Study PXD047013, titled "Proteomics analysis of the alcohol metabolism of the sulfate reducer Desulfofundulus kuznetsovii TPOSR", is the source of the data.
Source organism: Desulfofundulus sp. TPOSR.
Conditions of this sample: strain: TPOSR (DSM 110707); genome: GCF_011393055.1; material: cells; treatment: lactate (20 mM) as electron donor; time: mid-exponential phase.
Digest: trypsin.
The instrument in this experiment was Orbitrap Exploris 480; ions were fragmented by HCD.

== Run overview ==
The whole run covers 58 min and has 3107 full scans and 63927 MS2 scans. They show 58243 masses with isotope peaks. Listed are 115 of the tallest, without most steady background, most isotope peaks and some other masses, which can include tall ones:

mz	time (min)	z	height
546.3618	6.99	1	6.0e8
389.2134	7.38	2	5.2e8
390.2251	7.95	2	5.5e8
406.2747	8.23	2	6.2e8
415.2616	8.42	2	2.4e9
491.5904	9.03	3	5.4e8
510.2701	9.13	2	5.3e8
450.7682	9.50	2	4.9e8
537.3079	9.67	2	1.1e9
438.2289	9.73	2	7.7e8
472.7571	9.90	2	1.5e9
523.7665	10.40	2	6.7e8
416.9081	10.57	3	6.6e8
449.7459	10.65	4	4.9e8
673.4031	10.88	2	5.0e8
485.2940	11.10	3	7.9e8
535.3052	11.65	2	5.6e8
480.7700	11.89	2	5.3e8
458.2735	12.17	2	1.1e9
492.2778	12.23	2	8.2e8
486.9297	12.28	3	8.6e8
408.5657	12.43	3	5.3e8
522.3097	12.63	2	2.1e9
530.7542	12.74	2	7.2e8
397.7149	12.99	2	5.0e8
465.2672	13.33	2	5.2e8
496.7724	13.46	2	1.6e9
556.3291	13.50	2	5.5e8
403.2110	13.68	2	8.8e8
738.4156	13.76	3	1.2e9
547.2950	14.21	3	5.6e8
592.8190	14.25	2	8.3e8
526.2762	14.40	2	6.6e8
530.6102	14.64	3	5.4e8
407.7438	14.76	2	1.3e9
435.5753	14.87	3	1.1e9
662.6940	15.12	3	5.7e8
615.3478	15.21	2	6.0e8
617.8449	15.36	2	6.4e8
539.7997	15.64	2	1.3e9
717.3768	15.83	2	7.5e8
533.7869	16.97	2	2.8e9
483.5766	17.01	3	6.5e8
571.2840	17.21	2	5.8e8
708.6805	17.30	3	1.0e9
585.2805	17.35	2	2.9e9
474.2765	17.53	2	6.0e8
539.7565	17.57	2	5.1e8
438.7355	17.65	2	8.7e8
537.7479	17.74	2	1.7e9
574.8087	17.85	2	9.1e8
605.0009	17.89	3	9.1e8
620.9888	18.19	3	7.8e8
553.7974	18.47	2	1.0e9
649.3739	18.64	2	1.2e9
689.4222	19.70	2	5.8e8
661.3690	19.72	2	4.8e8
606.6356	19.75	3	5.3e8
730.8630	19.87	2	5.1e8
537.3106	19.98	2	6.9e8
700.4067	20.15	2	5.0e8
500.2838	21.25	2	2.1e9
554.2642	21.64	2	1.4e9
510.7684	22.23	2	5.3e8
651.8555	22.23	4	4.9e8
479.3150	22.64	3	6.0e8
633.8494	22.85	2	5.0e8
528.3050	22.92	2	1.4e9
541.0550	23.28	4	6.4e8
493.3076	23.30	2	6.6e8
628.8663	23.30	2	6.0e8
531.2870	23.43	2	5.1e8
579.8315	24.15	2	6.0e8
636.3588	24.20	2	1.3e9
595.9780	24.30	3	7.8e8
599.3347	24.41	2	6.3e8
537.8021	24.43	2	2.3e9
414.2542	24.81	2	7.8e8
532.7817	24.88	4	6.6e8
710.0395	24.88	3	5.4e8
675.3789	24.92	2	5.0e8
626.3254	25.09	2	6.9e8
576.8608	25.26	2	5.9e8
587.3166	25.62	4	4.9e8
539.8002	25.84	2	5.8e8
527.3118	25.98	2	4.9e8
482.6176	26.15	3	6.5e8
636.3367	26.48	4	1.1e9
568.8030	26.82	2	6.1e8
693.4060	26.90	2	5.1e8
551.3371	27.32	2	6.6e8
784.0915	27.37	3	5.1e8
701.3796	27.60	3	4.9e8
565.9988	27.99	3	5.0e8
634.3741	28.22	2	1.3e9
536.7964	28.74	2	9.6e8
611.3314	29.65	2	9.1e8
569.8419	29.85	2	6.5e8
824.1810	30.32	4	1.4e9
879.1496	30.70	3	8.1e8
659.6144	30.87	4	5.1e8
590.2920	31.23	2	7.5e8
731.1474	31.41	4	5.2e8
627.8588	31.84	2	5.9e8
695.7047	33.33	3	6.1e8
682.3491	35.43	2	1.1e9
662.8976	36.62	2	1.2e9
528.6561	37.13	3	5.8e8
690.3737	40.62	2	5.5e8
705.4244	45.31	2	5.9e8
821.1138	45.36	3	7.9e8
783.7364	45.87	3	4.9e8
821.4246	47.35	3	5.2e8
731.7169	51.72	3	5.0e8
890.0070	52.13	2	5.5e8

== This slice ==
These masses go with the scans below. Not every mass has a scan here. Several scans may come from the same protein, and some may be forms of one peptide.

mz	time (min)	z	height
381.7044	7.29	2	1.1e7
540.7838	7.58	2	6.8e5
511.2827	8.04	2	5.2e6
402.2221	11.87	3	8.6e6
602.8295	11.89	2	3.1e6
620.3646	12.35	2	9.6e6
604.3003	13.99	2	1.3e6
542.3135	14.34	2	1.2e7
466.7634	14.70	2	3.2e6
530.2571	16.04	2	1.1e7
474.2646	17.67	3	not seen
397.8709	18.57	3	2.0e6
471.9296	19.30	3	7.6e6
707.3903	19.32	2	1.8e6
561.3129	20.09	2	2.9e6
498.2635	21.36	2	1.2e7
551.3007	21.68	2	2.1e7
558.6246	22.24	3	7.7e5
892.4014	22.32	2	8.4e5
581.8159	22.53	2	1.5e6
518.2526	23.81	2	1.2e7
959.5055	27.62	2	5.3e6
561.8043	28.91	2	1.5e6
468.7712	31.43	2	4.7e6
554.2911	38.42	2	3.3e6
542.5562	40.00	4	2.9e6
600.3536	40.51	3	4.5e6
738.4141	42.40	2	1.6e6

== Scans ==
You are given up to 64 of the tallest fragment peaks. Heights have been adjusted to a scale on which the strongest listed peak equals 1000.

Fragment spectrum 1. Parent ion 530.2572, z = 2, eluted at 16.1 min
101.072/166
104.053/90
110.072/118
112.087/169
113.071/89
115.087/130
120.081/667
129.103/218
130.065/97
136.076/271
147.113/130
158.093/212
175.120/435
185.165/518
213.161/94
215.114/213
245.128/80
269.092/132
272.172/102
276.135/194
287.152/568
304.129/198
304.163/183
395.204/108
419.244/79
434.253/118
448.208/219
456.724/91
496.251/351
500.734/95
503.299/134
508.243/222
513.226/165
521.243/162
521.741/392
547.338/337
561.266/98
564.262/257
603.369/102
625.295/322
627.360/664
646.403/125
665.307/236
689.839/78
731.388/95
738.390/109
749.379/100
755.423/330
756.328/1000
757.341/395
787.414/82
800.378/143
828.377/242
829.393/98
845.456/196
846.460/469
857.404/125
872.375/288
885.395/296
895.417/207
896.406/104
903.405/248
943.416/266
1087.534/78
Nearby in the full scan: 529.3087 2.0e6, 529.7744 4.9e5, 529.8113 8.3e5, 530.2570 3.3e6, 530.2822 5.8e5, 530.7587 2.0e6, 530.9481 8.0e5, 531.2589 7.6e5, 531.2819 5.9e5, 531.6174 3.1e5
Sequence: FRMETYGR
Est. probability: 0.99
Protein: Fe-S oxidoreductase (SAMN02745219_00785, A0A1M6CWW4, Desulfofundulus thermosubterraneus)
What each peak is: [(175.120, "y1"), (395.204, "y3"), (496.251, "y4"), (625.295, "y5"), (756.328, "y6"), (456.724, "y7^2+"), (564.262, "b4"), (665.307, "b5"), (828.377, "b6"), (885.395, "b7"), (158.093, "y1-17"), (215.114, "y2-17"), (895.417, "y7-17"), (448.208, "y7-17^2+"), (287.152, "b2-17"), (800.378, "a6"), (857.404, "a7"), (521.243, "precursor-18^2+"), (521.741, "precursor-17^2+"), (104.053, "imm M"), (112.087, "imm R-17"), (120.081, "imm F"), (136.076, "imm Y")]

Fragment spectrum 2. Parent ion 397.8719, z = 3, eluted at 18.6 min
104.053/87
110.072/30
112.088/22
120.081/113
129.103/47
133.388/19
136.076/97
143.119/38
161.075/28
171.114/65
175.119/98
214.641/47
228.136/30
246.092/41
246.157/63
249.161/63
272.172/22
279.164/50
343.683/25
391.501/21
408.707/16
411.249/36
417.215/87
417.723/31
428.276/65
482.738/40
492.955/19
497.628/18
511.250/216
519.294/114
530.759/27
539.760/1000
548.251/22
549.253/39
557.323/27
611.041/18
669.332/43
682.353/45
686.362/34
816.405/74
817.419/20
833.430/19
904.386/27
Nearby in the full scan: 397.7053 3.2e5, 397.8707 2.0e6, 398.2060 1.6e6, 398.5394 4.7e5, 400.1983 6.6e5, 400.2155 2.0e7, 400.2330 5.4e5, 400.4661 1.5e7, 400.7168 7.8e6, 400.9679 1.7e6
Sequence: LGGMFEEPRR
Est. probability: 0.99
Protein: Fe-S oxidoreductase (SAMN02745219_00785, A0A1M6CWW4, Desulfofundulus thermosubterraneus)
What each peak is: [(175.119, "y1"), (428.276, "y3"), (214.641, "y3^2+"), (557.323, "y4"), (279.164, "y4^2+"), (686.362, "y5"), (343.683, "y5^2+"), (833.430, "y6"), (417.215, "y6^2+"), (482.738, "y7^2+"), (511.250, "y8^2+"), (539.760, "y9^2+"), (171.114, "b2"), (228.136, "b3"), (411.249, "y3-17"), (669.332, "y5-17"), (816.405, "y6-17"), (408.707, "y6-17^2+"), (530.759, "y9-18^2+"), (143.119, "a2"), (246.092, "int GGM"), (104.053, "imm M"), (112.088, "imm R-17"), (120.081, "imm F")]

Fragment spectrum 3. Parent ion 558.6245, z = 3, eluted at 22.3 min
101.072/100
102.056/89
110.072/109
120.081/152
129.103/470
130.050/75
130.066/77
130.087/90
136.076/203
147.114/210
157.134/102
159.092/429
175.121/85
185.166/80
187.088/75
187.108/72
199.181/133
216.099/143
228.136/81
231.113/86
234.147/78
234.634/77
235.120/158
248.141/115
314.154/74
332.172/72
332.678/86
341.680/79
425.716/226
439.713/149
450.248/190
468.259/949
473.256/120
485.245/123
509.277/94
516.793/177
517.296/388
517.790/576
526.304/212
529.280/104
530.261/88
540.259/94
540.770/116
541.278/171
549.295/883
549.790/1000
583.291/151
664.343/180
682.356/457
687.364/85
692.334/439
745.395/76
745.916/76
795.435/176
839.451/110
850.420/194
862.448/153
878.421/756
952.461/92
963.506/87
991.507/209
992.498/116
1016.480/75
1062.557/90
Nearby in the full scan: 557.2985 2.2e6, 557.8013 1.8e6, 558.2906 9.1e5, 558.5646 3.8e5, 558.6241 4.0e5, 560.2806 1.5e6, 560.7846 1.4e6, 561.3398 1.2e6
Sequence: SGVREYWIVDPHSK picked at isotope +1
Est. probability: 0.99
Protein: Uma2 family endonuclease (GFC01_02595, A0A6N7INJ3, Desulfofundulus thermobenzoicus)
What each peak is: [(147.114, "y1"), (234.147, "y2"), (468.259, "y4"), (234.634, "y4^2+"), (583.291, "y5"), (682.356, "y6"), (341.680, "y6^2+"), (795.435, "y7"), (529.280, "b5"), (692.334, "b6"), (878.421, "b7"), (439.713, "b7^2+"), (991.507, "b8"), (129.103, "y1-18"), (130.087, "y1-17"), (450.248, "y4-18"), (664.343, "y6-18"), (332.678, "y6-18^2+"), (963.506, "y8-18"), (850.420, "a7"), (235.120, "int PH"), (102.056, "imm E"), (110.072, "imm H"), (136.076, "imm Y"), (159.092, "imm W")]

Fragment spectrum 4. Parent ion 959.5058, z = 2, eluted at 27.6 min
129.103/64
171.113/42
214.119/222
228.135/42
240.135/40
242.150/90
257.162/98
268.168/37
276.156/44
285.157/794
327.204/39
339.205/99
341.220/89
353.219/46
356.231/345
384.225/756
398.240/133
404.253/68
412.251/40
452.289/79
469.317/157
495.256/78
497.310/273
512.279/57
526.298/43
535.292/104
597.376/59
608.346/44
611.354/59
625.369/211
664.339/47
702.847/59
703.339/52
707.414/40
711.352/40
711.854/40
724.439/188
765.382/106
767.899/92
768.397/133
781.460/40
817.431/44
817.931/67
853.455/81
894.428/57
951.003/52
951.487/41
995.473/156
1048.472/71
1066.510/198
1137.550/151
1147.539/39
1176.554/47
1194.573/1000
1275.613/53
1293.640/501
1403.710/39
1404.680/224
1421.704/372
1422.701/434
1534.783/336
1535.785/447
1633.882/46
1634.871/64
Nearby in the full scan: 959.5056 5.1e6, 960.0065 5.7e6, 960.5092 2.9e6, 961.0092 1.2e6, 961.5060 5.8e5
Sequence: not identified

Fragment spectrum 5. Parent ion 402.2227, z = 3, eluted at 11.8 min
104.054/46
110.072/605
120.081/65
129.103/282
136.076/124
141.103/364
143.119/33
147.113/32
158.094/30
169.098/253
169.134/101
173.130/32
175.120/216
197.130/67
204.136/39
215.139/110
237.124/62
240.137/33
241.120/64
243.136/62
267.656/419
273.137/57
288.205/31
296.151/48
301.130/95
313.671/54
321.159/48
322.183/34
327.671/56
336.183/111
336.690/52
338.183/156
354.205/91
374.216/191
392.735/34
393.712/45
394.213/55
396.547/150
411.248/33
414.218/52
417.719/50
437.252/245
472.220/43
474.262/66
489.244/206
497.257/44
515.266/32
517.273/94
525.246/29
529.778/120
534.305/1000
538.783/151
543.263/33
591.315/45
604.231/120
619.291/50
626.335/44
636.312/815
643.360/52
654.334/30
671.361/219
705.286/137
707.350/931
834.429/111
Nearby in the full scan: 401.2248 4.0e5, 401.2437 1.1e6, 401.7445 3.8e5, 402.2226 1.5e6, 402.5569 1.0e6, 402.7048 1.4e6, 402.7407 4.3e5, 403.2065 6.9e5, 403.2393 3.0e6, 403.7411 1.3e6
Sequence: KEIYHPVYR
Est. probability: 0.99
Protein: Fe-S oxidoreductase (SAMN02745219_00785, A0A1M6CWW4, Desulfofundulus thermosubterraneus)
What each peak is: [(175.120, "y1"), (338.183, "y2"), (437.252, "y3"), (534.305, "y4"), (267.656, "y4^2+"), (834.429, "y6"), (417.719, "y6^2+"), (474.262, "y7^2+"), (538.783, "y8^2+"), (336.183, "b5^2+"), (158.094, "y1-17"), (321.159, "y2-17"), (529.778, "y8-18^2+"), (240.137, "b2-18"), (241.120, "b2-17"), (354.205, "b3-17"), (517.273, "b4-17"), (654.334, "b5-17"), (327.671, "b5-17^2+"), (396.547, "precursor-17^3+"), (169.134, "int PV-28"), (197.130, "int PV"), (215.139, "int EI-28"), (243.136, "int EI"), (273.137, "int YH-28"), (301.130, "int YH"), (414.218, "int IYH"), (497.257, "int YHPV"), (110.072, "imm H"), (136.076, "imm Y")]

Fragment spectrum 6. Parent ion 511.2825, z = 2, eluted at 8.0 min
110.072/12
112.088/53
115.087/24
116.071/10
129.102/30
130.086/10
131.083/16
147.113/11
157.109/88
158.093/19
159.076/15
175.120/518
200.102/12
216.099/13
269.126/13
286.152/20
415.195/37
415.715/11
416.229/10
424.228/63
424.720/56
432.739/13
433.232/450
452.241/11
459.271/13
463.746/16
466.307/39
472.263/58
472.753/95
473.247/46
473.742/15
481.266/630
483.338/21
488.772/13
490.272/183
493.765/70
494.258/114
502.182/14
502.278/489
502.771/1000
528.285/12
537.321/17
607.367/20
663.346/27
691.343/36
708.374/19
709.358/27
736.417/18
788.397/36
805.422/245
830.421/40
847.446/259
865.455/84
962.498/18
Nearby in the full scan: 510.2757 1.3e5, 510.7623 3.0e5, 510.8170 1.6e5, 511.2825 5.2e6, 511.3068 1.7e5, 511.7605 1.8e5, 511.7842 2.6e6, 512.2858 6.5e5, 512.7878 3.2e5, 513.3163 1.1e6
Sequence: REEIYRR
Est. probability: 0.95
Protein: Ferrous iron transport protein B (SAMN02745219_02510, A0A1M6J5A2, Desulfofundulus thermosubterraneus)
What each peak is: [(175.120, "y1"), (607.367, "y4"), (736.417, "y5"), (865.455, "y6"), (433.232, "y6^2+"), (286.152, "b2"), (415.195, "b3"), (528.285, "b4"), (691.343, "b5"), (847.446, "b6"), (424.228, "b6^2+"), (157.109, "y1-18"), (158.093, "y1-17"), (424.720, "y6-17^2+"), (269.126, "b2-17"), (830.421, "b6-17"), (415.715, "b6-17^2+"), (663.346, "a5"), (502.278, "precursor-18^2+"), (502.771, "precursor-17^2+"), (112.088, "imm R-17")]

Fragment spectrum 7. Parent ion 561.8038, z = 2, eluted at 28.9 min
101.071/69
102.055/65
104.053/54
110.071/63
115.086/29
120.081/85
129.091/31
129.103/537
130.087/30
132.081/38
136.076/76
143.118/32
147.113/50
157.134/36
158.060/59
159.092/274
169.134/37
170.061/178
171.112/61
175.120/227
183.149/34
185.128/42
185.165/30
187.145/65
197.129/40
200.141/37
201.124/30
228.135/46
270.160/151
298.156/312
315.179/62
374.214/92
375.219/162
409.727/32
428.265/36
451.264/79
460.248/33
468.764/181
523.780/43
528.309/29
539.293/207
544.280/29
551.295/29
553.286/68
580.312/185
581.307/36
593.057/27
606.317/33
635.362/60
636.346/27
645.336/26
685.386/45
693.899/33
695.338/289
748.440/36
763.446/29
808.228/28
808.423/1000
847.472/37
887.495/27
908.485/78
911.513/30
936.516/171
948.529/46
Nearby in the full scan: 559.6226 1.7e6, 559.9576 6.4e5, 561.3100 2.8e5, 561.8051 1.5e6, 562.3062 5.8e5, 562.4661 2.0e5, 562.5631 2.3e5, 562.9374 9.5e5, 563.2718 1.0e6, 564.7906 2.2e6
Sequence: WKLDEYLR
Est. probability: 0.99
Protein: HepT-like domain-containing protein (SAMN02745219_00737, A0A1M6CRM8, Desulfofundulus thermosubterraneus)
What each peak is: [(175.120, "y1"), (451.264, "y3"), (580.312, "y4"), (695.338, "y5"), (808.423, "y6"), (936.516, "y7"), (468.764, "y7^2+"), (315.179, "b2"), (428.265, "b3"), (460.248, "y7-17^2+"), (298.156, "b2-17"), (553.286, "precursor-17^2+"), (102.055, "imm E"), (136.076, "imm Y"), (159.092, "imm W")]

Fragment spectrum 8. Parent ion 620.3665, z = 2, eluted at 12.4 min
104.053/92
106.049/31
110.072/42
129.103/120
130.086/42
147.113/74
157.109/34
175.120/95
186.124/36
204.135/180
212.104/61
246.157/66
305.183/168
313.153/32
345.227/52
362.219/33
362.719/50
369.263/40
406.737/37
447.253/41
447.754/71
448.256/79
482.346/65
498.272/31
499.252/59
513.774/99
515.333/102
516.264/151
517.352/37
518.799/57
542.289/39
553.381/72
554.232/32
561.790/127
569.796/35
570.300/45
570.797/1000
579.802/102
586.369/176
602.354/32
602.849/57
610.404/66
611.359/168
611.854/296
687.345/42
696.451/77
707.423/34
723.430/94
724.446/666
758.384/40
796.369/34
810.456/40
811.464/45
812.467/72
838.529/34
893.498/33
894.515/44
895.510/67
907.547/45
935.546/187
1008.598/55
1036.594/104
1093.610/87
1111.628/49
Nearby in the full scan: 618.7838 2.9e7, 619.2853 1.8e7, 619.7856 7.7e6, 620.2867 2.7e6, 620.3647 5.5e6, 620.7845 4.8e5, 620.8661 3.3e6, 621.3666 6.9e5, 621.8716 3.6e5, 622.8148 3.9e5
Sequence: RIVLAGNPNTGK
Est. probability: 0.99
Protein: Ferrous iron transport protein B (SAMN02745219_02510, A0A1M6J5A2, Desulfofundulus thermosubterraneus)
What each peak is: [(147.113, "y1"), (204.135, "y2"), (305.183, "y3"), (687.345, "y7"), (758.384, "y8"), (369.263, "b3"), (482.346, "b4"), (553.381, "b5"), (610.404, "b6"), (724.446, "b7"), (935.546, "b9"), (1036.594, "b10"), (518.799, "b10^2+"), (1093.610, "b11"), (129.103, "y1-18"), (130.086, "y1-17"), (186.124, "y2-18"), (498.272, "y5-18"), (499.252, "y5-17"), (707.423, "b7-17"), (696.451, "a7"), (907.547, "a9"), (1008.598, "a10"), (611.359, "precursor-18^2+"), (611.854, "precursor-17^2+"), (212.104, "int NP"), (313.153, "int PNT")]

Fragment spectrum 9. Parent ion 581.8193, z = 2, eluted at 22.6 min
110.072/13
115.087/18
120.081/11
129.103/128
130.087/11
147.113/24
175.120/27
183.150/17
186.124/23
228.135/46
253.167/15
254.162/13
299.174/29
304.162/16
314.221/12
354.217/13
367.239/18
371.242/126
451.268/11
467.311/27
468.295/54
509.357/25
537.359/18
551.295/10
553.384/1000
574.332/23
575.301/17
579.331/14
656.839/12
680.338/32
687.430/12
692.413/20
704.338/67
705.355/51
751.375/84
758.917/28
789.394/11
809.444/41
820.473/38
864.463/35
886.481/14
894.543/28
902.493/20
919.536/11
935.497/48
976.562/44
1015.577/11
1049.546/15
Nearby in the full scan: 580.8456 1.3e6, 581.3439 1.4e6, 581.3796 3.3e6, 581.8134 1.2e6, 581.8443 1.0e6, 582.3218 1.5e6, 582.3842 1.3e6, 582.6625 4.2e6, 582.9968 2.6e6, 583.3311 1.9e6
Sequence: LNALAENVYR
Est. probability: 0.90
Protein: Fe-S oxidoreductase (SAMN02745219_00785, A0A1M6CWW4, Desulfofundulus thermosubterraneus)
What each peak is: [(175.120, "y1"), (551.295, "y4"), (680.338, "y5"), (751.375, "y6"), (864.463, "y7"), (935.497, "y8"), (1049.546, "y9"), (228.135, "b2"), (299.174, "b3")]

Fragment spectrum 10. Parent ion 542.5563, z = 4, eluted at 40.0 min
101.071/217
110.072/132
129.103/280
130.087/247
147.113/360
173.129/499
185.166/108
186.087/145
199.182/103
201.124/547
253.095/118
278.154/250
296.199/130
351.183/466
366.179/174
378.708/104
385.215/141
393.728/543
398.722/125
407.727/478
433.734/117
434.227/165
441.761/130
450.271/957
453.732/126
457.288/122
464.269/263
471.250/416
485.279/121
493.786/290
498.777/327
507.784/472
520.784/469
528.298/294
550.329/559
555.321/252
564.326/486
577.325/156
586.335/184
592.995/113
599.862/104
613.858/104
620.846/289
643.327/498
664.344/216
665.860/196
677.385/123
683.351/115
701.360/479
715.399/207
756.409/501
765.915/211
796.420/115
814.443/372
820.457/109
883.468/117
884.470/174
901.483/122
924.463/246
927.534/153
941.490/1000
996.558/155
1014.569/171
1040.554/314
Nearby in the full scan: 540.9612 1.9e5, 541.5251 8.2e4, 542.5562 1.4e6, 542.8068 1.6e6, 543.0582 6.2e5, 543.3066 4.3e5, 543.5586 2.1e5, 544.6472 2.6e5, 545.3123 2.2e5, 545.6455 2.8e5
Sequence: ARTKEDLLSLVGQLDHIMK
Est. probability: 0.99
Protein: HepT-like domain-containing protein (SAMN02745219_00737, A0A1M6CRM8, Desulfofundulus thermosubterraneus)
What each peak is: [(147.113, "y1"), (278.154, "y2"), (528.298, "y4"), (643.327, "y5"), (756.409, "y6"), (378.708, "y6^2+"), (884.470, "y7"), (941.490, "y8"), (471.250, "y8^2+"), (1040.554, "y9"), (520.784, "y9^2+"), (577.325, "y10^2+"), (385.215, "y10^3+"), (620.846, "y11^2+"), (677.385, "y12^2+"), (457.288, "b4"), (586.335, "b5"), (701.360, "b6"), (351.183, "b6^2+"), (814.443, "b7"), (407.727, "b7^2+"), (927.534, "b8"), (464.269, "b8^2+"), (1014.569, "b9"), (507.784, "b9^2+"), (564.326, "b10^2+"), (613.858, "b11^2+"), (820.457, "b15^2+"), (592.995, "b16^3+"), (129.103, "y1-18"), (130.087, "y1-17"), (433.734, "y7-18^2+"), (434.227, "y7-17^2+"), (924.463, "y8-17"), (683.351, "b6-18"), (398.722, "b7-18^2+"), (996.558, "b9-18"), (498.777, "b9-18^2+"), (555.321, "b10-18^2+"), (173.129, "int LS-28"), (186.087, "int GQ"), (201.124, "int LS"), (253.095, "int DH"), (366.179, "int LDH"), (101.071, "imm Q"), (110.072, "imm H")]

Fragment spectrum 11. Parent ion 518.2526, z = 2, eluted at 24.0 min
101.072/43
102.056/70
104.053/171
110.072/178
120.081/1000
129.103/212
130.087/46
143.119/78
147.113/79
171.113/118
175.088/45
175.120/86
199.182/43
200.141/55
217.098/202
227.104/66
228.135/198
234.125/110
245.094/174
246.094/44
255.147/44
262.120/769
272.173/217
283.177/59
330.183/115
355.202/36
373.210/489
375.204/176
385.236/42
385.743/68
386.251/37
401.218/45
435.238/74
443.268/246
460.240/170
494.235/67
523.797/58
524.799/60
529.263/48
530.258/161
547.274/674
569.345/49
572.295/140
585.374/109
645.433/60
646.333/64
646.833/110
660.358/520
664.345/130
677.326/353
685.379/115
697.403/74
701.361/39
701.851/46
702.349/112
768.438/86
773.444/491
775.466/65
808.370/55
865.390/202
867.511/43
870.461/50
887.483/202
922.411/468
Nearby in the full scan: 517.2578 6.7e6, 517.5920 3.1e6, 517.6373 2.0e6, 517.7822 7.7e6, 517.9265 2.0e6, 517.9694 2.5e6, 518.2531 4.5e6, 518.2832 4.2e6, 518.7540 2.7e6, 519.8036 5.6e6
Compared with scan 2, this peptide measures about 156.10 Da lighter. Shared peaks include scan 2's b2, b3 and y1. Moved by the same mass: scan 2's y3 to 272.173 (y2 here), y4 to 401.218 (y3 here), y5 to 530.258 (y4 here), y6 to 677.326 (y5 here).
Sequence: LGGMFEEPR
Est. probability: 0.99
Protein: Fe-S oxidoreductase (SAMN02745219_00785, A0A1M6CWW4, Desulfofundulus thermosubterraneus)
What each peak is: [(175.120, "y1"), (272.173, "y2"), (401.218, "y3"), (530.258, "y4"), (677.326, "y5"), (808.370, "y6"), (865.390, "y7"), (922.411, "y8"), (171.113, "b2"), (228.135, "b3"), (255.147, "y2-17"), (143.119, "a2"), (200.141, "a3"), (246.094, "int GGM"), (102.056, "imm E"), (104.053, "imm M"), (120.081, "imm F")]
Likely co-fragmented peptide: FNLISSPEK, 2+, precursor 517.78. Ions: y1 147.113, b2 262.120, y3 373.210, b3 375.204, y4 460.240, y5 547.274, y6 660.358, y7 773.444, y8 887.483

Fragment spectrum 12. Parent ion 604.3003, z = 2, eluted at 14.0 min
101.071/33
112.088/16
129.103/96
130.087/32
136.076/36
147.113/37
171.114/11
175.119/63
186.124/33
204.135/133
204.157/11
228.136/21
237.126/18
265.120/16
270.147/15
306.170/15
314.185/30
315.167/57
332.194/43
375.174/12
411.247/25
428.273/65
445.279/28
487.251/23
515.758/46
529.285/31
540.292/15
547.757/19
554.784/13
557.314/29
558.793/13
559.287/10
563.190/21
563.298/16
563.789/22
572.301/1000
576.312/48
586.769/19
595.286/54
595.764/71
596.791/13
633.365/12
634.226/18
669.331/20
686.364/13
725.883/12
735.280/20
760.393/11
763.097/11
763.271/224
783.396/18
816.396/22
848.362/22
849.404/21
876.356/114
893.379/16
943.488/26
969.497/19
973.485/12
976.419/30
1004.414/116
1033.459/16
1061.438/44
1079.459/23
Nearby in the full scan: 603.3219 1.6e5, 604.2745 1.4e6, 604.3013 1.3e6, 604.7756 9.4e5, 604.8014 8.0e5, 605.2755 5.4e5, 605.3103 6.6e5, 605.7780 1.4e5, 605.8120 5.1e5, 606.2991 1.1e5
Against scan 2, the neutral mass is about 15.99 Da heavier. The peaks in common include that scan's b2, b3, y1, y3, y4 and y5. Moved by the same mass, divided by the ion's charge: that scan's y9^2+ to 547.757.
Sequence: LGGM[+15.9949]FEEPRR
Est. probability: 0.90
Protein: Fe-S oxidoreductase (SAMN02745219_00785, A0A1M6CWW4, Desulfofundulus thermosubterraneus)
What each peak is: [(175.119, "y1"), (428.273, "y3"), (557.314, "y4"), (686.364, "y5"), (547.757, "y9^2+"), (171.114, "b2"), (228.136, "b3"), (375.174, "b4"), (1033.459, "b9"), (411.247, "y3-17"), (540.292, "y4-17"), (669.331, "y5-17"), (816.396, "y6-17"), (973.485, "y8-64"), (515.758, "y9-64^2+"), (572.301, "precursor-64^2+"), (595.286, "precursor-18^2+"), (112.088, "imm R-17")]

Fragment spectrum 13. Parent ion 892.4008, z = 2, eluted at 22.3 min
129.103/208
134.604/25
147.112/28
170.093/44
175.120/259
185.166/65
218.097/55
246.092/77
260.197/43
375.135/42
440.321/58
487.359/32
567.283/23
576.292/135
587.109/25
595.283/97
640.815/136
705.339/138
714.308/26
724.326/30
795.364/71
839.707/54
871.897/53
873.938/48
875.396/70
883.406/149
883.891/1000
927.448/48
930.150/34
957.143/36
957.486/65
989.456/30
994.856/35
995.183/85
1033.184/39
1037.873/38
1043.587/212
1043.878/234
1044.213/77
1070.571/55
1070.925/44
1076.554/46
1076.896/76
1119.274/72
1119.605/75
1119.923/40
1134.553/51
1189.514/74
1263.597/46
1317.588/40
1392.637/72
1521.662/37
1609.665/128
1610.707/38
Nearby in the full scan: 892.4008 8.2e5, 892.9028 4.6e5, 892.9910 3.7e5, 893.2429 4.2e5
Sequence: NMEEESLRAEQYER
Est. probability: 0.99
Protein: Putative heme d1 biosynthesis radical SAM protein NirJ2 (SAMN02745219_03071, A0A1M6L7A9, Desulfofundulus thermosubterraneus)
What each peak is: [(175.120, "y1"), (595.283, "y4"), (724.326, "y5"), (795.364, "y6"), (576.292, "y9^2+"), (640.815, "y10^2+"), (705.339, "y11^2+"), (246.092, "b2"), (375.135, "b3"), (1189.514, "b10"), (1317.588, "b11"), (1609.665, "b13"), (1134.553, "y9-17"), (567.283, "y9-18^2+"), (1263.597, "y10-17"), (1392.637, "y11-17"), (218.097, "a2"), (883.406, "precursor-18^2+"), (883.891, "precursor-17^2+")]

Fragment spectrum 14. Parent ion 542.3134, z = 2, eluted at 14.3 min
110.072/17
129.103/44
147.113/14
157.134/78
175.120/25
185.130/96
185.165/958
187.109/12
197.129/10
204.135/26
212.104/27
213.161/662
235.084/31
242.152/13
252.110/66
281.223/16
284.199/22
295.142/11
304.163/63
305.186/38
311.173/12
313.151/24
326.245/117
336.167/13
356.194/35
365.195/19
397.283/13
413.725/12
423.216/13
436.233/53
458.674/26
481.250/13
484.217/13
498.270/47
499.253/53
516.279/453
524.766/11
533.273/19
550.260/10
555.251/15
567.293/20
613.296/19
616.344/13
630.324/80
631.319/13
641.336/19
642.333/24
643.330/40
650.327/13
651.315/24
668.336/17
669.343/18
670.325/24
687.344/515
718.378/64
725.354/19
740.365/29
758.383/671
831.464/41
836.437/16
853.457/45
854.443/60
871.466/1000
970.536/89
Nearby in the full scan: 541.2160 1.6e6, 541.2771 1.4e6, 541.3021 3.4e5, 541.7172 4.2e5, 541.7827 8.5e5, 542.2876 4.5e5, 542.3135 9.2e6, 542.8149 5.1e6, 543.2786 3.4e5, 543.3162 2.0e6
Relative to scan 8, this peptide measures about 156.11 Da lighter. Shared peaks include scan 8's y1, y2, y3, y7 and y8. Shifted by that mass: that scan's b3 to 213.161 (b2 here), b4 to 326.245 (b3 here), b5 to 397.283 (b4 here).
Sequence: IVLAGNPNTGK
Est. probability: 0.99
Protein: Ferrous iron transport protein B (SAMN02745219_02510, A0A1M6J5A2, Desulfofundulus thermosubterraneus)
What each peak is: [(147.113, "y1"), (204.135, "y2"), (305.186, "y3"), (516.279, "y5"), (630.324, "y6"), (687.344, "y7"), (758.383, "y8"), (871.466, "y9"), (436.233, "y9^2+"), (970.536, "y10"), (213.161, "b2"), (326.245, "b3"), (397.283, "b4"), (129.103, "y1-18"), (187.109, "y2-17"), (498.270, "y5-18"), (499.253, "y5-17"), (613.296, "y6-17"), (740.365, "y8-18"), (853.457, "y9-18"), (854.443, "y9-17"), (185.165, "a2"), (157.134, "int LA-28"), (185.130, "int LA"), (212.104, "int NP"), (242.152, "int LAG"), (284.199, "int VLA"), (295.142, "int PNT-18"), (313.151, "int PNT"), (356.194, "int LAGN")]

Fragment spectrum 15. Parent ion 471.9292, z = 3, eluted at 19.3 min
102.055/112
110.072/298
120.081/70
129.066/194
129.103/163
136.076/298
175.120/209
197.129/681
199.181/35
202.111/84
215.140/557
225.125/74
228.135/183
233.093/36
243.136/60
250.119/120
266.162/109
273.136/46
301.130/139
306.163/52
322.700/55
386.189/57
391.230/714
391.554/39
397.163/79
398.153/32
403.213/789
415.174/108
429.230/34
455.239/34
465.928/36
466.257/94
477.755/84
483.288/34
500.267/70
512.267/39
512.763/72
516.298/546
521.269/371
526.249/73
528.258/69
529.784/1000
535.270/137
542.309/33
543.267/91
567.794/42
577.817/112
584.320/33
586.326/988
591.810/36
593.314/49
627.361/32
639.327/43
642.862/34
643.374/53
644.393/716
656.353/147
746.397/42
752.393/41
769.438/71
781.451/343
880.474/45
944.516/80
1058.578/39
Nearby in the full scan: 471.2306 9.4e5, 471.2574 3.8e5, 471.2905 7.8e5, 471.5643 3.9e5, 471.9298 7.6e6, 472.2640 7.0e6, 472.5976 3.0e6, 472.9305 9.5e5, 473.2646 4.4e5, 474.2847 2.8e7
Sequence: EIINYHKLPMR
Est. probability: 0.99
Protein: Fe-S oxidoreductase (SAMN02745219_00785, A0A1M6CWW4, Desulfofundulus thermosubterraneus)
What each peak is: [(175.120, "y1"), (306.163, "y2"), (403.213, "y3"), (202.111, "y3^2+"), (516.298, "y4"), (644.393, "y5"), (322.700, "y5^2+"), (781.451, "y6"), (391.230, "y6^2+"), (944.516, "y7"), (529.784, "y8^2+"), (586.326, "y9^2+"), (642.862, "y10^2+"), (243.136, "b2"), (386.189, "y3-17"), (627.361, "y5-17"), (521.269, "y8-17^2+"), (577.817, "y9-17^2+"), (225.125, "b2-18"), (880.474, "b7-18"), (102.055, "a1"), (215.140, "a2"), (465.928, "precursor-18^3+"), (466.257, "precursor-17^3+"), (228.135, "int IN"), (266.162, "int HK"), (273.136, "int YH-28"), (301.130, "int YH"), (415.174, "int NYH"), (528.258, "int INYH"), (542.309, "int YHKL"), (543.267, "int NYHK"), (110.072, "imm H"), (136.076, "imm Y")]

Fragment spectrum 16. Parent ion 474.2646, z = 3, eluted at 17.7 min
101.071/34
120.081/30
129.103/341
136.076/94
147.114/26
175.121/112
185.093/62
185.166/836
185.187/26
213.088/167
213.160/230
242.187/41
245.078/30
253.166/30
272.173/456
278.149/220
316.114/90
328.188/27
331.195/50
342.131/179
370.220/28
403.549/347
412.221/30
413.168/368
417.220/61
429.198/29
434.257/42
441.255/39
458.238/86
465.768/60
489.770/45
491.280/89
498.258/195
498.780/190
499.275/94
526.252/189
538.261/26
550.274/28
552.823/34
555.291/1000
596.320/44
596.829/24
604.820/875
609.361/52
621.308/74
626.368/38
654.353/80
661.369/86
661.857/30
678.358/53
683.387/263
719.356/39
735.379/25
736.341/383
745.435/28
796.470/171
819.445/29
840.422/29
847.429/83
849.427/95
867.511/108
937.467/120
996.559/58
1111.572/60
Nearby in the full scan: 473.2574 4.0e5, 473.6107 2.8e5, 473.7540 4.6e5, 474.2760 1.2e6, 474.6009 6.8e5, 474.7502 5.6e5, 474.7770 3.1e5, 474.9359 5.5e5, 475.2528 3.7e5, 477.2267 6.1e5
Sequence: VLSD[-18.0106]EVLKPGEPR
Est. probability: 0.35
Other possibilities: VLS[-18.0106]DEVLKPGEPR, 0.35; VLSDE[-18.0106]VLKPGEPR, 0.20
Positional isomers that this scan does not fully resolve.
Protein: Fe-S oxidoreductase (SAMN02745219_00785, A0A1M6CWW4, Desulfofundulus thermosubterraneus)
What each peak is (best match): [(175.121, "y1"), (272.173, "y2"), (458.238, "y4"), (555.291, "y5"), (278.149, "y5^2+"), (683.387, "y6"), (796.470, "y7"), (604.820, "y11^2+"), (403.549, "y11^3+"), (213.160, "b2"), (526.252, "b5"), (538.261, "y5-17"), (185.166, "a2"), (498.258, "a5"), (242.187, "int LK"), (412.221, "int KPGE"), (413.168, "int SD[-18.0106]EV")]

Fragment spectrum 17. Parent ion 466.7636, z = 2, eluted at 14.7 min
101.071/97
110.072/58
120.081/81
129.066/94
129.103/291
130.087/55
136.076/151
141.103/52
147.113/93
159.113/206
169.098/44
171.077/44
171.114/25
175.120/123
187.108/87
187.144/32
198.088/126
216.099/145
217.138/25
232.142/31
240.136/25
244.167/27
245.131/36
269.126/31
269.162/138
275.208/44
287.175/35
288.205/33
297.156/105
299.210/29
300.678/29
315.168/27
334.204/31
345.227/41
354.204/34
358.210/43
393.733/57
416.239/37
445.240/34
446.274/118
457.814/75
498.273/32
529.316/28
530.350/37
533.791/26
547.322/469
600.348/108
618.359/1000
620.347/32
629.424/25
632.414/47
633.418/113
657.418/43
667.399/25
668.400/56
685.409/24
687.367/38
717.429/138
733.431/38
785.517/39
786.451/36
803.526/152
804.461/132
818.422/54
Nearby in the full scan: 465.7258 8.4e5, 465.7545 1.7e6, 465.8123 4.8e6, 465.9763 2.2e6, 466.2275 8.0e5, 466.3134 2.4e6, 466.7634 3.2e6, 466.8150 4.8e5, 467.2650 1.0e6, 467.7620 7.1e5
Sequence: GASVATTLGR
Est. probability: 0.99
Protein: Ferrous iron transport protein B (SAMN02745219_02510, A0A1M6J5A2, Desulfofundulus thermosubterraneus)
What each peak is: [(175.120, "y1"), (232.142, "y2"), (345.227, "y3"), (446.274, "y4"), (547.322, "y5"), (618.359, "y6"), (717.429, "y7"), (804.461, "y8"), (129.066, "b2"), (216.099, "b3"), (315.168, "b4"), (529.316, "y5-18"), (600.348, "y6-18"), (300.678, "y6-18^2+"), (786.451, "y8-18"), (393.733, "y8-18^2+"), (198.088, "b3-18"), (297.156, "b4-18"), (101.071, "a2"), (287.175, "a4"), (159.113, "int SV-28"), (169.098, "int SV-18"), (171.114, "int VA"), (187.108, "int SV")]

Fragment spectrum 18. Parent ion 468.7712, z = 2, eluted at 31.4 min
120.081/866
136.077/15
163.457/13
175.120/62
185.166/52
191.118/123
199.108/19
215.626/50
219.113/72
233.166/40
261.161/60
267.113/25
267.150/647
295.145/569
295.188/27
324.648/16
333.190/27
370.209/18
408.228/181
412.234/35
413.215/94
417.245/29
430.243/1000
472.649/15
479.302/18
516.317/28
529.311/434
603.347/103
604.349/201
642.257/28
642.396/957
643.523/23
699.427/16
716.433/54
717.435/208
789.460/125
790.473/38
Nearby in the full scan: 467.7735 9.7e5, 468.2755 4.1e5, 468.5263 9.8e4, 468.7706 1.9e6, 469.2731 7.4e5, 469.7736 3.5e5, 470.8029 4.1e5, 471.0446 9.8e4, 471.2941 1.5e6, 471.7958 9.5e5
Sequence: FFLVPTGR
Est. probability: 0.99
Protein: Putative heme d1 biosynthesis radical SAM protein NirJ2 (SAMN02745219_03071, A0A1M6L7A9, Desulfofundulus thermosubterraneus)
What each peak is: [(175.120, "y1"), (333.190, "y3"), (430.243, "y4"), (215.626, "y4^2+"), (529.311, "y5"), (642.396, "y6"), (789.460, "y7"), (295.145, "b2"), (408.228, "b3"), (604.349, "b5"), (412.234, "y4-18"), (413.215, "y4-17"), (267.150, "a2"), (199.108, "int PT"), (233.166, "int FL-28"), (261.161, "int FL"), (120.081, "imm F")]

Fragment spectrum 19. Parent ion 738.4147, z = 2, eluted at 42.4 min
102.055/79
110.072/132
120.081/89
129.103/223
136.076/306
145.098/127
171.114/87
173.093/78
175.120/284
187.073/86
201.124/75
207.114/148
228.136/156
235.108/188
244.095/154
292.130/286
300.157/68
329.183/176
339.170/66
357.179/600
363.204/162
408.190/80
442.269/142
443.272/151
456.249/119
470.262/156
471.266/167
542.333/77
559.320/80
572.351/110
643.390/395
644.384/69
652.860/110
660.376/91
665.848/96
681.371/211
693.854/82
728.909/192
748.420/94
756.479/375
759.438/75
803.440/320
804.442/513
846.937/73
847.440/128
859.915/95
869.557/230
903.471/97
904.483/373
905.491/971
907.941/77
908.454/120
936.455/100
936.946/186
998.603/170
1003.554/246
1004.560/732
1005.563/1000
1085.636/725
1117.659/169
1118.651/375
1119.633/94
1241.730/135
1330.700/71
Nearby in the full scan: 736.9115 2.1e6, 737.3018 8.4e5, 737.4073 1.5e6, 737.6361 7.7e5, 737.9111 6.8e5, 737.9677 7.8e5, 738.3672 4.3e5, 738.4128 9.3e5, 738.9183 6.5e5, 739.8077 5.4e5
Sequence: YAGVSELLANALVR
Est. probability: 0.99
Protein: Fe-S oxidoreductase (SAMN02745219_00785, A0A1M6CWW4, Desulfofundulus thermosubterraneus)
What each peak is: [(175.120, "y1"), (572.351, "y5"), (643.390, "y6"), (756.479, "y7"), (869.557, "y8"), (998.603, "y9"), (1085.636, "y10"), (1241.730, "y12"), (235.108, "b2"), (292.130, "b3"), (904.483, "b9"), (207.114, "a2"), (228.136, "int AGV"), (102.055, "imm E"), (136.076, "imm Y")]

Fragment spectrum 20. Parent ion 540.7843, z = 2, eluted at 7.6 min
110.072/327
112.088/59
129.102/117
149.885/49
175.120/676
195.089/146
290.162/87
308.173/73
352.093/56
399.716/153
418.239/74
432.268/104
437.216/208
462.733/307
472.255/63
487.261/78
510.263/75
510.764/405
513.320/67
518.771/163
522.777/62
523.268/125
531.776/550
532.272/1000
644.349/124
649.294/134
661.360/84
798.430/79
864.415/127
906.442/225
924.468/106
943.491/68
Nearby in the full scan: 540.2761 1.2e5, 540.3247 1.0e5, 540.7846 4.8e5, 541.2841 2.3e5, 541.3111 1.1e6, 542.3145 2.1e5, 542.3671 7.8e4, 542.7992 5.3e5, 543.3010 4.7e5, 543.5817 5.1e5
Sequence: HGLEPDTRR
Est. probability: 0.99
Protein: Ferrous iron transport protein B (SAMN02745219_02510, A0A1M6J5A2, Desulfofundulus thermosubterraneus)
What each peak is: [(175.120, "y1"), (432.268, "y3"), (644.349, "y5"), (943.491, "y8"), (472.255, "y8^2+"), (195.089, "b2"), (308.173, "b3"), (437.216, "b4"), (649.294, "b6"), (906.442, "b8"), (290.162, "b3-18"), (531.776, "precursor-18^2+"), (532.272, "precursor-17^2+"), (110.072, "imm H"), (112.088, "imm R-17")]

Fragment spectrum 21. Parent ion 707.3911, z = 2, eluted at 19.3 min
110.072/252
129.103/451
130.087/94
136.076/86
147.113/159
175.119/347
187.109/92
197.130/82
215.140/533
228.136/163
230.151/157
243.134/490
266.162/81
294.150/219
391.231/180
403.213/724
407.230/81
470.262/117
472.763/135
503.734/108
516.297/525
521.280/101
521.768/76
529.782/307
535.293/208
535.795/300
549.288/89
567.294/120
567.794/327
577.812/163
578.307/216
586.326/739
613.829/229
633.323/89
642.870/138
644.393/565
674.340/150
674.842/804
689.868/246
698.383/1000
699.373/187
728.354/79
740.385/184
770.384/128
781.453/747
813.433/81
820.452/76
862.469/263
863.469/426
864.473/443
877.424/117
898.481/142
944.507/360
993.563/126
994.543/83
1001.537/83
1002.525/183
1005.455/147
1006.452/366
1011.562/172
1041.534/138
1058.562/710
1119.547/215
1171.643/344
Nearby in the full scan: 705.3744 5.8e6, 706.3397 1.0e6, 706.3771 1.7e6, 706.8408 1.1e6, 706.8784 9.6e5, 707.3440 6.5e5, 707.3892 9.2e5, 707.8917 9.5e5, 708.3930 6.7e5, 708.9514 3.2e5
Same neutral mass as scan 15, at another charge and at about the same time. Recurring here: that scan's y4, y5, y6, y6^2+, y7, y8^2+, y9^2+ and y10^2+.
Sequence: EIINYHKLPMR
Est. probability: 0.99
Protein: Fe-S oxidoreductase (SAMN02745219_00785, A0A1M6CWW4, Desulfofundulus thermosubterraneus)
What each peak is: [(175.119, "y1"), (403.213, "y3"), (516.297, "y4"), (644.393, "y5"), (781.453, "y6"), (391.231, "y6^2+"), (944.507, "y7"), (472.763, "y7^2+"), (1058.562, "y8"), (529.782, "y8^2+"), (1171.643, "y9"), (586.326, "y9^2+"), (642.870, "y10^2+"), (243.134, "b2"), (470.262, "b4"), (633.323, "b5"), (770.384, "b6"), (898.481, "b7"), (1011.562, "b8"), (1041.534, "y8-17"), (577.812, "y9-17^2+"), (993.563, "b8-18"), (994.543, "b8-17"), (215.140, "a2"), (698.383, "precursor-18^2+"), (228.136, "int IN"), (266.162, "int HK"), (110.072, "imm H"), (136.076, "imm Y")]

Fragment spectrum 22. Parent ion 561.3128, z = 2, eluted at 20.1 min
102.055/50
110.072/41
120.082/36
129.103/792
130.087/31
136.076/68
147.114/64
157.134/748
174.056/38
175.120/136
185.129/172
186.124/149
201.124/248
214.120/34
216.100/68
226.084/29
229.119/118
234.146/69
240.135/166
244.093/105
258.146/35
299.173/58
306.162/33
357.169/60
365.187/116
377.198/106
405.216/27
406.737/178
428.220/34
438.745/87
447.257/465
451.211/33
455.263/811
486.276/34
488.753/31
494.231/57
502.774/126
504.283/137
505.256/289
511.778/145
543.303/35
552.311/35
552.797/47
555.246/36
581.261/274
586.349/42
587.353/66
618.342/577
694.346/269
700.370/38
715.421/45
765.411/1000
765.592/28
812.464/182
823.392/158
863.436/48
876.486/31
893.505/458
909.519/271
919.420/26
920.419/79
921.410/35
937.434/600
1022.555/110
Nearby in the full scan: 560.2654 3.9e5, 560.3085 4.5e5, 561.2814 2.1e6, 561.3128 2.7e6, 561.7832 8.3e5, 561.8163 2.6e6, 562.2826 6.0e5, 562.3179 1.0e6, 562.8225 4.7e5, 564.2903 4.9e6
Sequence: VEKFLQAMR
Est. probability: 0.99
Protein: a variant or close relative of Fe-S oxidoreductase (SAMN02745219_00785, A0A1M6CWW4, Desulfofundulus thermosubterraneus)
What each peak is: [(175.120, "y1"), (306.162, "y2"), (377.198, "y3"), (505.256, "y4"), (618.342, "y5"), (765.411, "y6"), (893.505, "y7"), (447.257, "y7^2+"), (1022.555, "y8"), (511.778, "y8^2+"), (229.119, "b2"), (504.283, "b4"), (876.486, "y7-17"), (438.745, "y7-17^2+"), (502.774, "y8-18^2+"), (486.276, "b4-18"), (201.124, "a2"), (552.311, "precursor-18^2+"), (552.797, "precursor-17^2+"), (240.135, "int EK-18"), (258.146, "int EK"), (405.216, "int EKF"), (102.055, "imm E"), (120.082, "imm F")]

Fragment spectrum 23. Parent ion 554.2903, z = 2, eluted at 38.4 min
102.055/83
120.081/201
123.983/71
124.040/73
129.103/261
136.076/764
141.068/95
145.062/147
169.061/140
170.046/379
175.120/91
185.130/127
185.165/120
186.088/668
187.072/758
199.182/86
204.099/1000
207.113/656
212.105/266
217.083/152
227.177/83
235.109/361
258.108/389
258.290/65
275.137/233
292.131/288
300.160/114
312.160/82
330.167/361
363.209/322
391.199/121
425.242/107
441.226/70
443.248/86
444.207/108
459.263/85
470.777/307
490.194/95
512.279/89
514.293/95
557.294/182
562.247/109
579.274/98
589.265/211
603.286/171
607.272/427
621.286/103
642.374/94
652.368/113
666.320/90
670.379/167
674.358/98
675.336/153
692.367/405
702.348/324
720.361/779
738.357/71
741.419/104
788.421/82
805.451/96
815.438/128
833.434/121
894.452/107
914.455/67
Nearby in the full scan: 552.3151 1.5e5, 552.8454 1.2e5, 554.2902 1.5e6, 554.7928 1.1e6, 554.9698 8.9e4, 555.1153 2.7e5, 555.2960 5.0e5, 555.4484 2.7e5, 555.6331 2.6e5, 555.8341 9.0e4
Relative to scan 19, the neutral mass is about 368.25 Da lighter. Recurring here: that scan's b2 and b3. Shifted by that mass: that scan's y5 to 204.099 (y2 here), y6 to 275.137 (y3 here).
Sequence: YAGVSELLANA
Est. probability: 0.99
Protein: Fe-S oxidoreductase (SAMN02745219_00785, A0A1M6CWW4, Desulfofundulus thermosubterraneus)
What each peak is: [(204.099, "y2"), (275.137, "y3"), (235.109, "b2"), (292.131, "b3"), (391.199, "b4"), (607.272, "b6"), (720.361, "b7"), (186.088, "y2-18"), (187.072, "y2-17"), (258.108, "y3-17"), (589.265, "b6-18"), (702.348, "b7-18"), (815.438, "b8-18"), (207.113, "a2"), (692.367, "a7"), (185.130, "int LA"), (199.182, "int LL-28"), (217.083, "int SE"), (227.177, "int LL"), (312.160, "int SEL-18"), (330.167, "int SEL"), (102.055, "imm E"), (136.076, "imm Y")]

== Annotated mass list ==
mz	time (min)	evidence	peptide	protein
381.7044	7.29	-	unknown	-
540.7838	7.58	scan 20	HGLEPDTRR	Ferrous iron transport protein B (A0A1M6J5A2)
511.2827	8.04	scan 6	REEIYRR	Ferrous iron transport protein B (A0A1M6J5A2)
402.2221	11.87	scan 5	KEIYHPVYR	Fe-S oxidoreductase (A0A1M6CWW4)
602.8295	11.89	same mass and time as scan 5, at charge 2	KEIYHPVYR	Fe-S oxidoreductase (A0A1M6CWW4)
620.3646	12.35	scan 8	RIVLAGNPNTGK	Ferrous iron transport protein B (A0A1M6J5A2)
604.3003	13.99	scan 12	LGGM[+15.9949]FEEPRR	Fe-S oxidoreductase (A0A1M6CWW4)
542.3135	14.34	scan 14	IVLAGNPNTGK	Ferrous iron transport protein B (A0A1M6J5A2)
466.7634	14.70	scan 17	GASVATTLGR	Ferrous iron transport protein B (A0A1M6J5A2)
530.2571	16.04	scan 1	FRMETYGR	Fe-S oxidoreductase (A0A1M6CWW4)
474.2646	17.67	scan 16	VLSD[-18.0106]EVLKPGEPR (site uncertain)	Fe-S oxidoreductase (A0A1M6CWW4)
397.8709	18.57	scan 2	LGGMFEEPRR	Fe-S oxidoreductase (A0A1M6CWW4)
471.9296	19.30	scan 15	EIINYHKLPMR	Fe-S oxidoreductase (A0A1M6CWW4)
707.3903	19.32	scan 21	EIINYHKLPMR	Fe-S oxidoreductase (A0A1M6CWW4)
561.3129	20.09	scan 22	VEKFLQAMR	a variant or close relative of Fe-S oxidoreductase (A0A1M6CWW4)
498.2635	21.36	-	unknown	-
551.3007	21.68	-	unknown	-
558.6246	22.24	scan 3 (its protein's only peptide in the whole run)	SGVREYWIVDPHSK picked at isotope +1	Uma2 family endonuclease (A0A6N7INJ3) (rests on one peptide)
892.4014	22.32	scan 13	NMEEESLRAEQYER	Putative heme d1 biosynthesis radical SAM protein NirJ2 (A0A1M6L7A9)
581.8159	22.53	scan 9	LNALAENVYR	Fe-S oxidoreductase (A0A1M6CWW4)
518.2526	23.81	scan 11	LGGMFEEPR	Fe-S oxidoreductase (A0A1M6CWW4)
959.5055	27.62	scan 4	unknown	-
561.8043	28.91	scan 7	WKLDEYLR	HepT-like domain-containing protein (A0A1M6CRM8)
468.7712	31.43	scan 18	FFLVPTGR	Putative heme d1 biosynthesis radical SAM protein NirJ2 (A0A1M6L7A9)
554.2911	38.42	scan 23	YAGVSELLANA	Fe-S oxidoreductase (A0A1M6CWW4)
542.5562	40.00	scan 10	ARTKEDLLSLVGQLDHIMK	HepT-like domain-containing protein (A0A1M6CRM8)
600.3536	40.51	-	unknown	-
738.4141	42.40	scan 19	YAGVSELLANALVR	Fe-S oxidoreductase (A0A1M6CWW4)

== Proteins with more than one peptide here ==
- Scans 1, 2, 5, 9, 11, 12, 15, 16, 19, 21, 22 and 23: 10 peptides of Fe-S oxidoreductase (SAMN02745219_00785, A0A1M6CWW4, Desulfofundulus thermosubterraneus) or of its close relatives.
- Scans 6, 8, 14, 17 and 20: 5 peptides of Ferrous iron transport protein B (SAMN02745219_02510, A0A1M6J5A2, Desulfofundulus thermosubterraneus). These scans cover residues 19-30, 210-224 and 243-252 of its 658 residues.
- Scans 7 and 10: 2 peptides of HepT-like domain-containing protein (SAMN02745219_00737, A0A1M6CRM8, Desulfofundulus thermosubterraneus). These scans cover residues 3-21 and 108-115 of its 166 residues.
- Scans 13 and 18: 2 peptides of Putative heme d1 biosynthesis radical SAM protein NirJ2 (SAMN02745219_03071, A0A1M6L7A9, Desulfofundulus thermosubterraneus). These scans cover residues 173-180 and 183-196 of its 333 residues.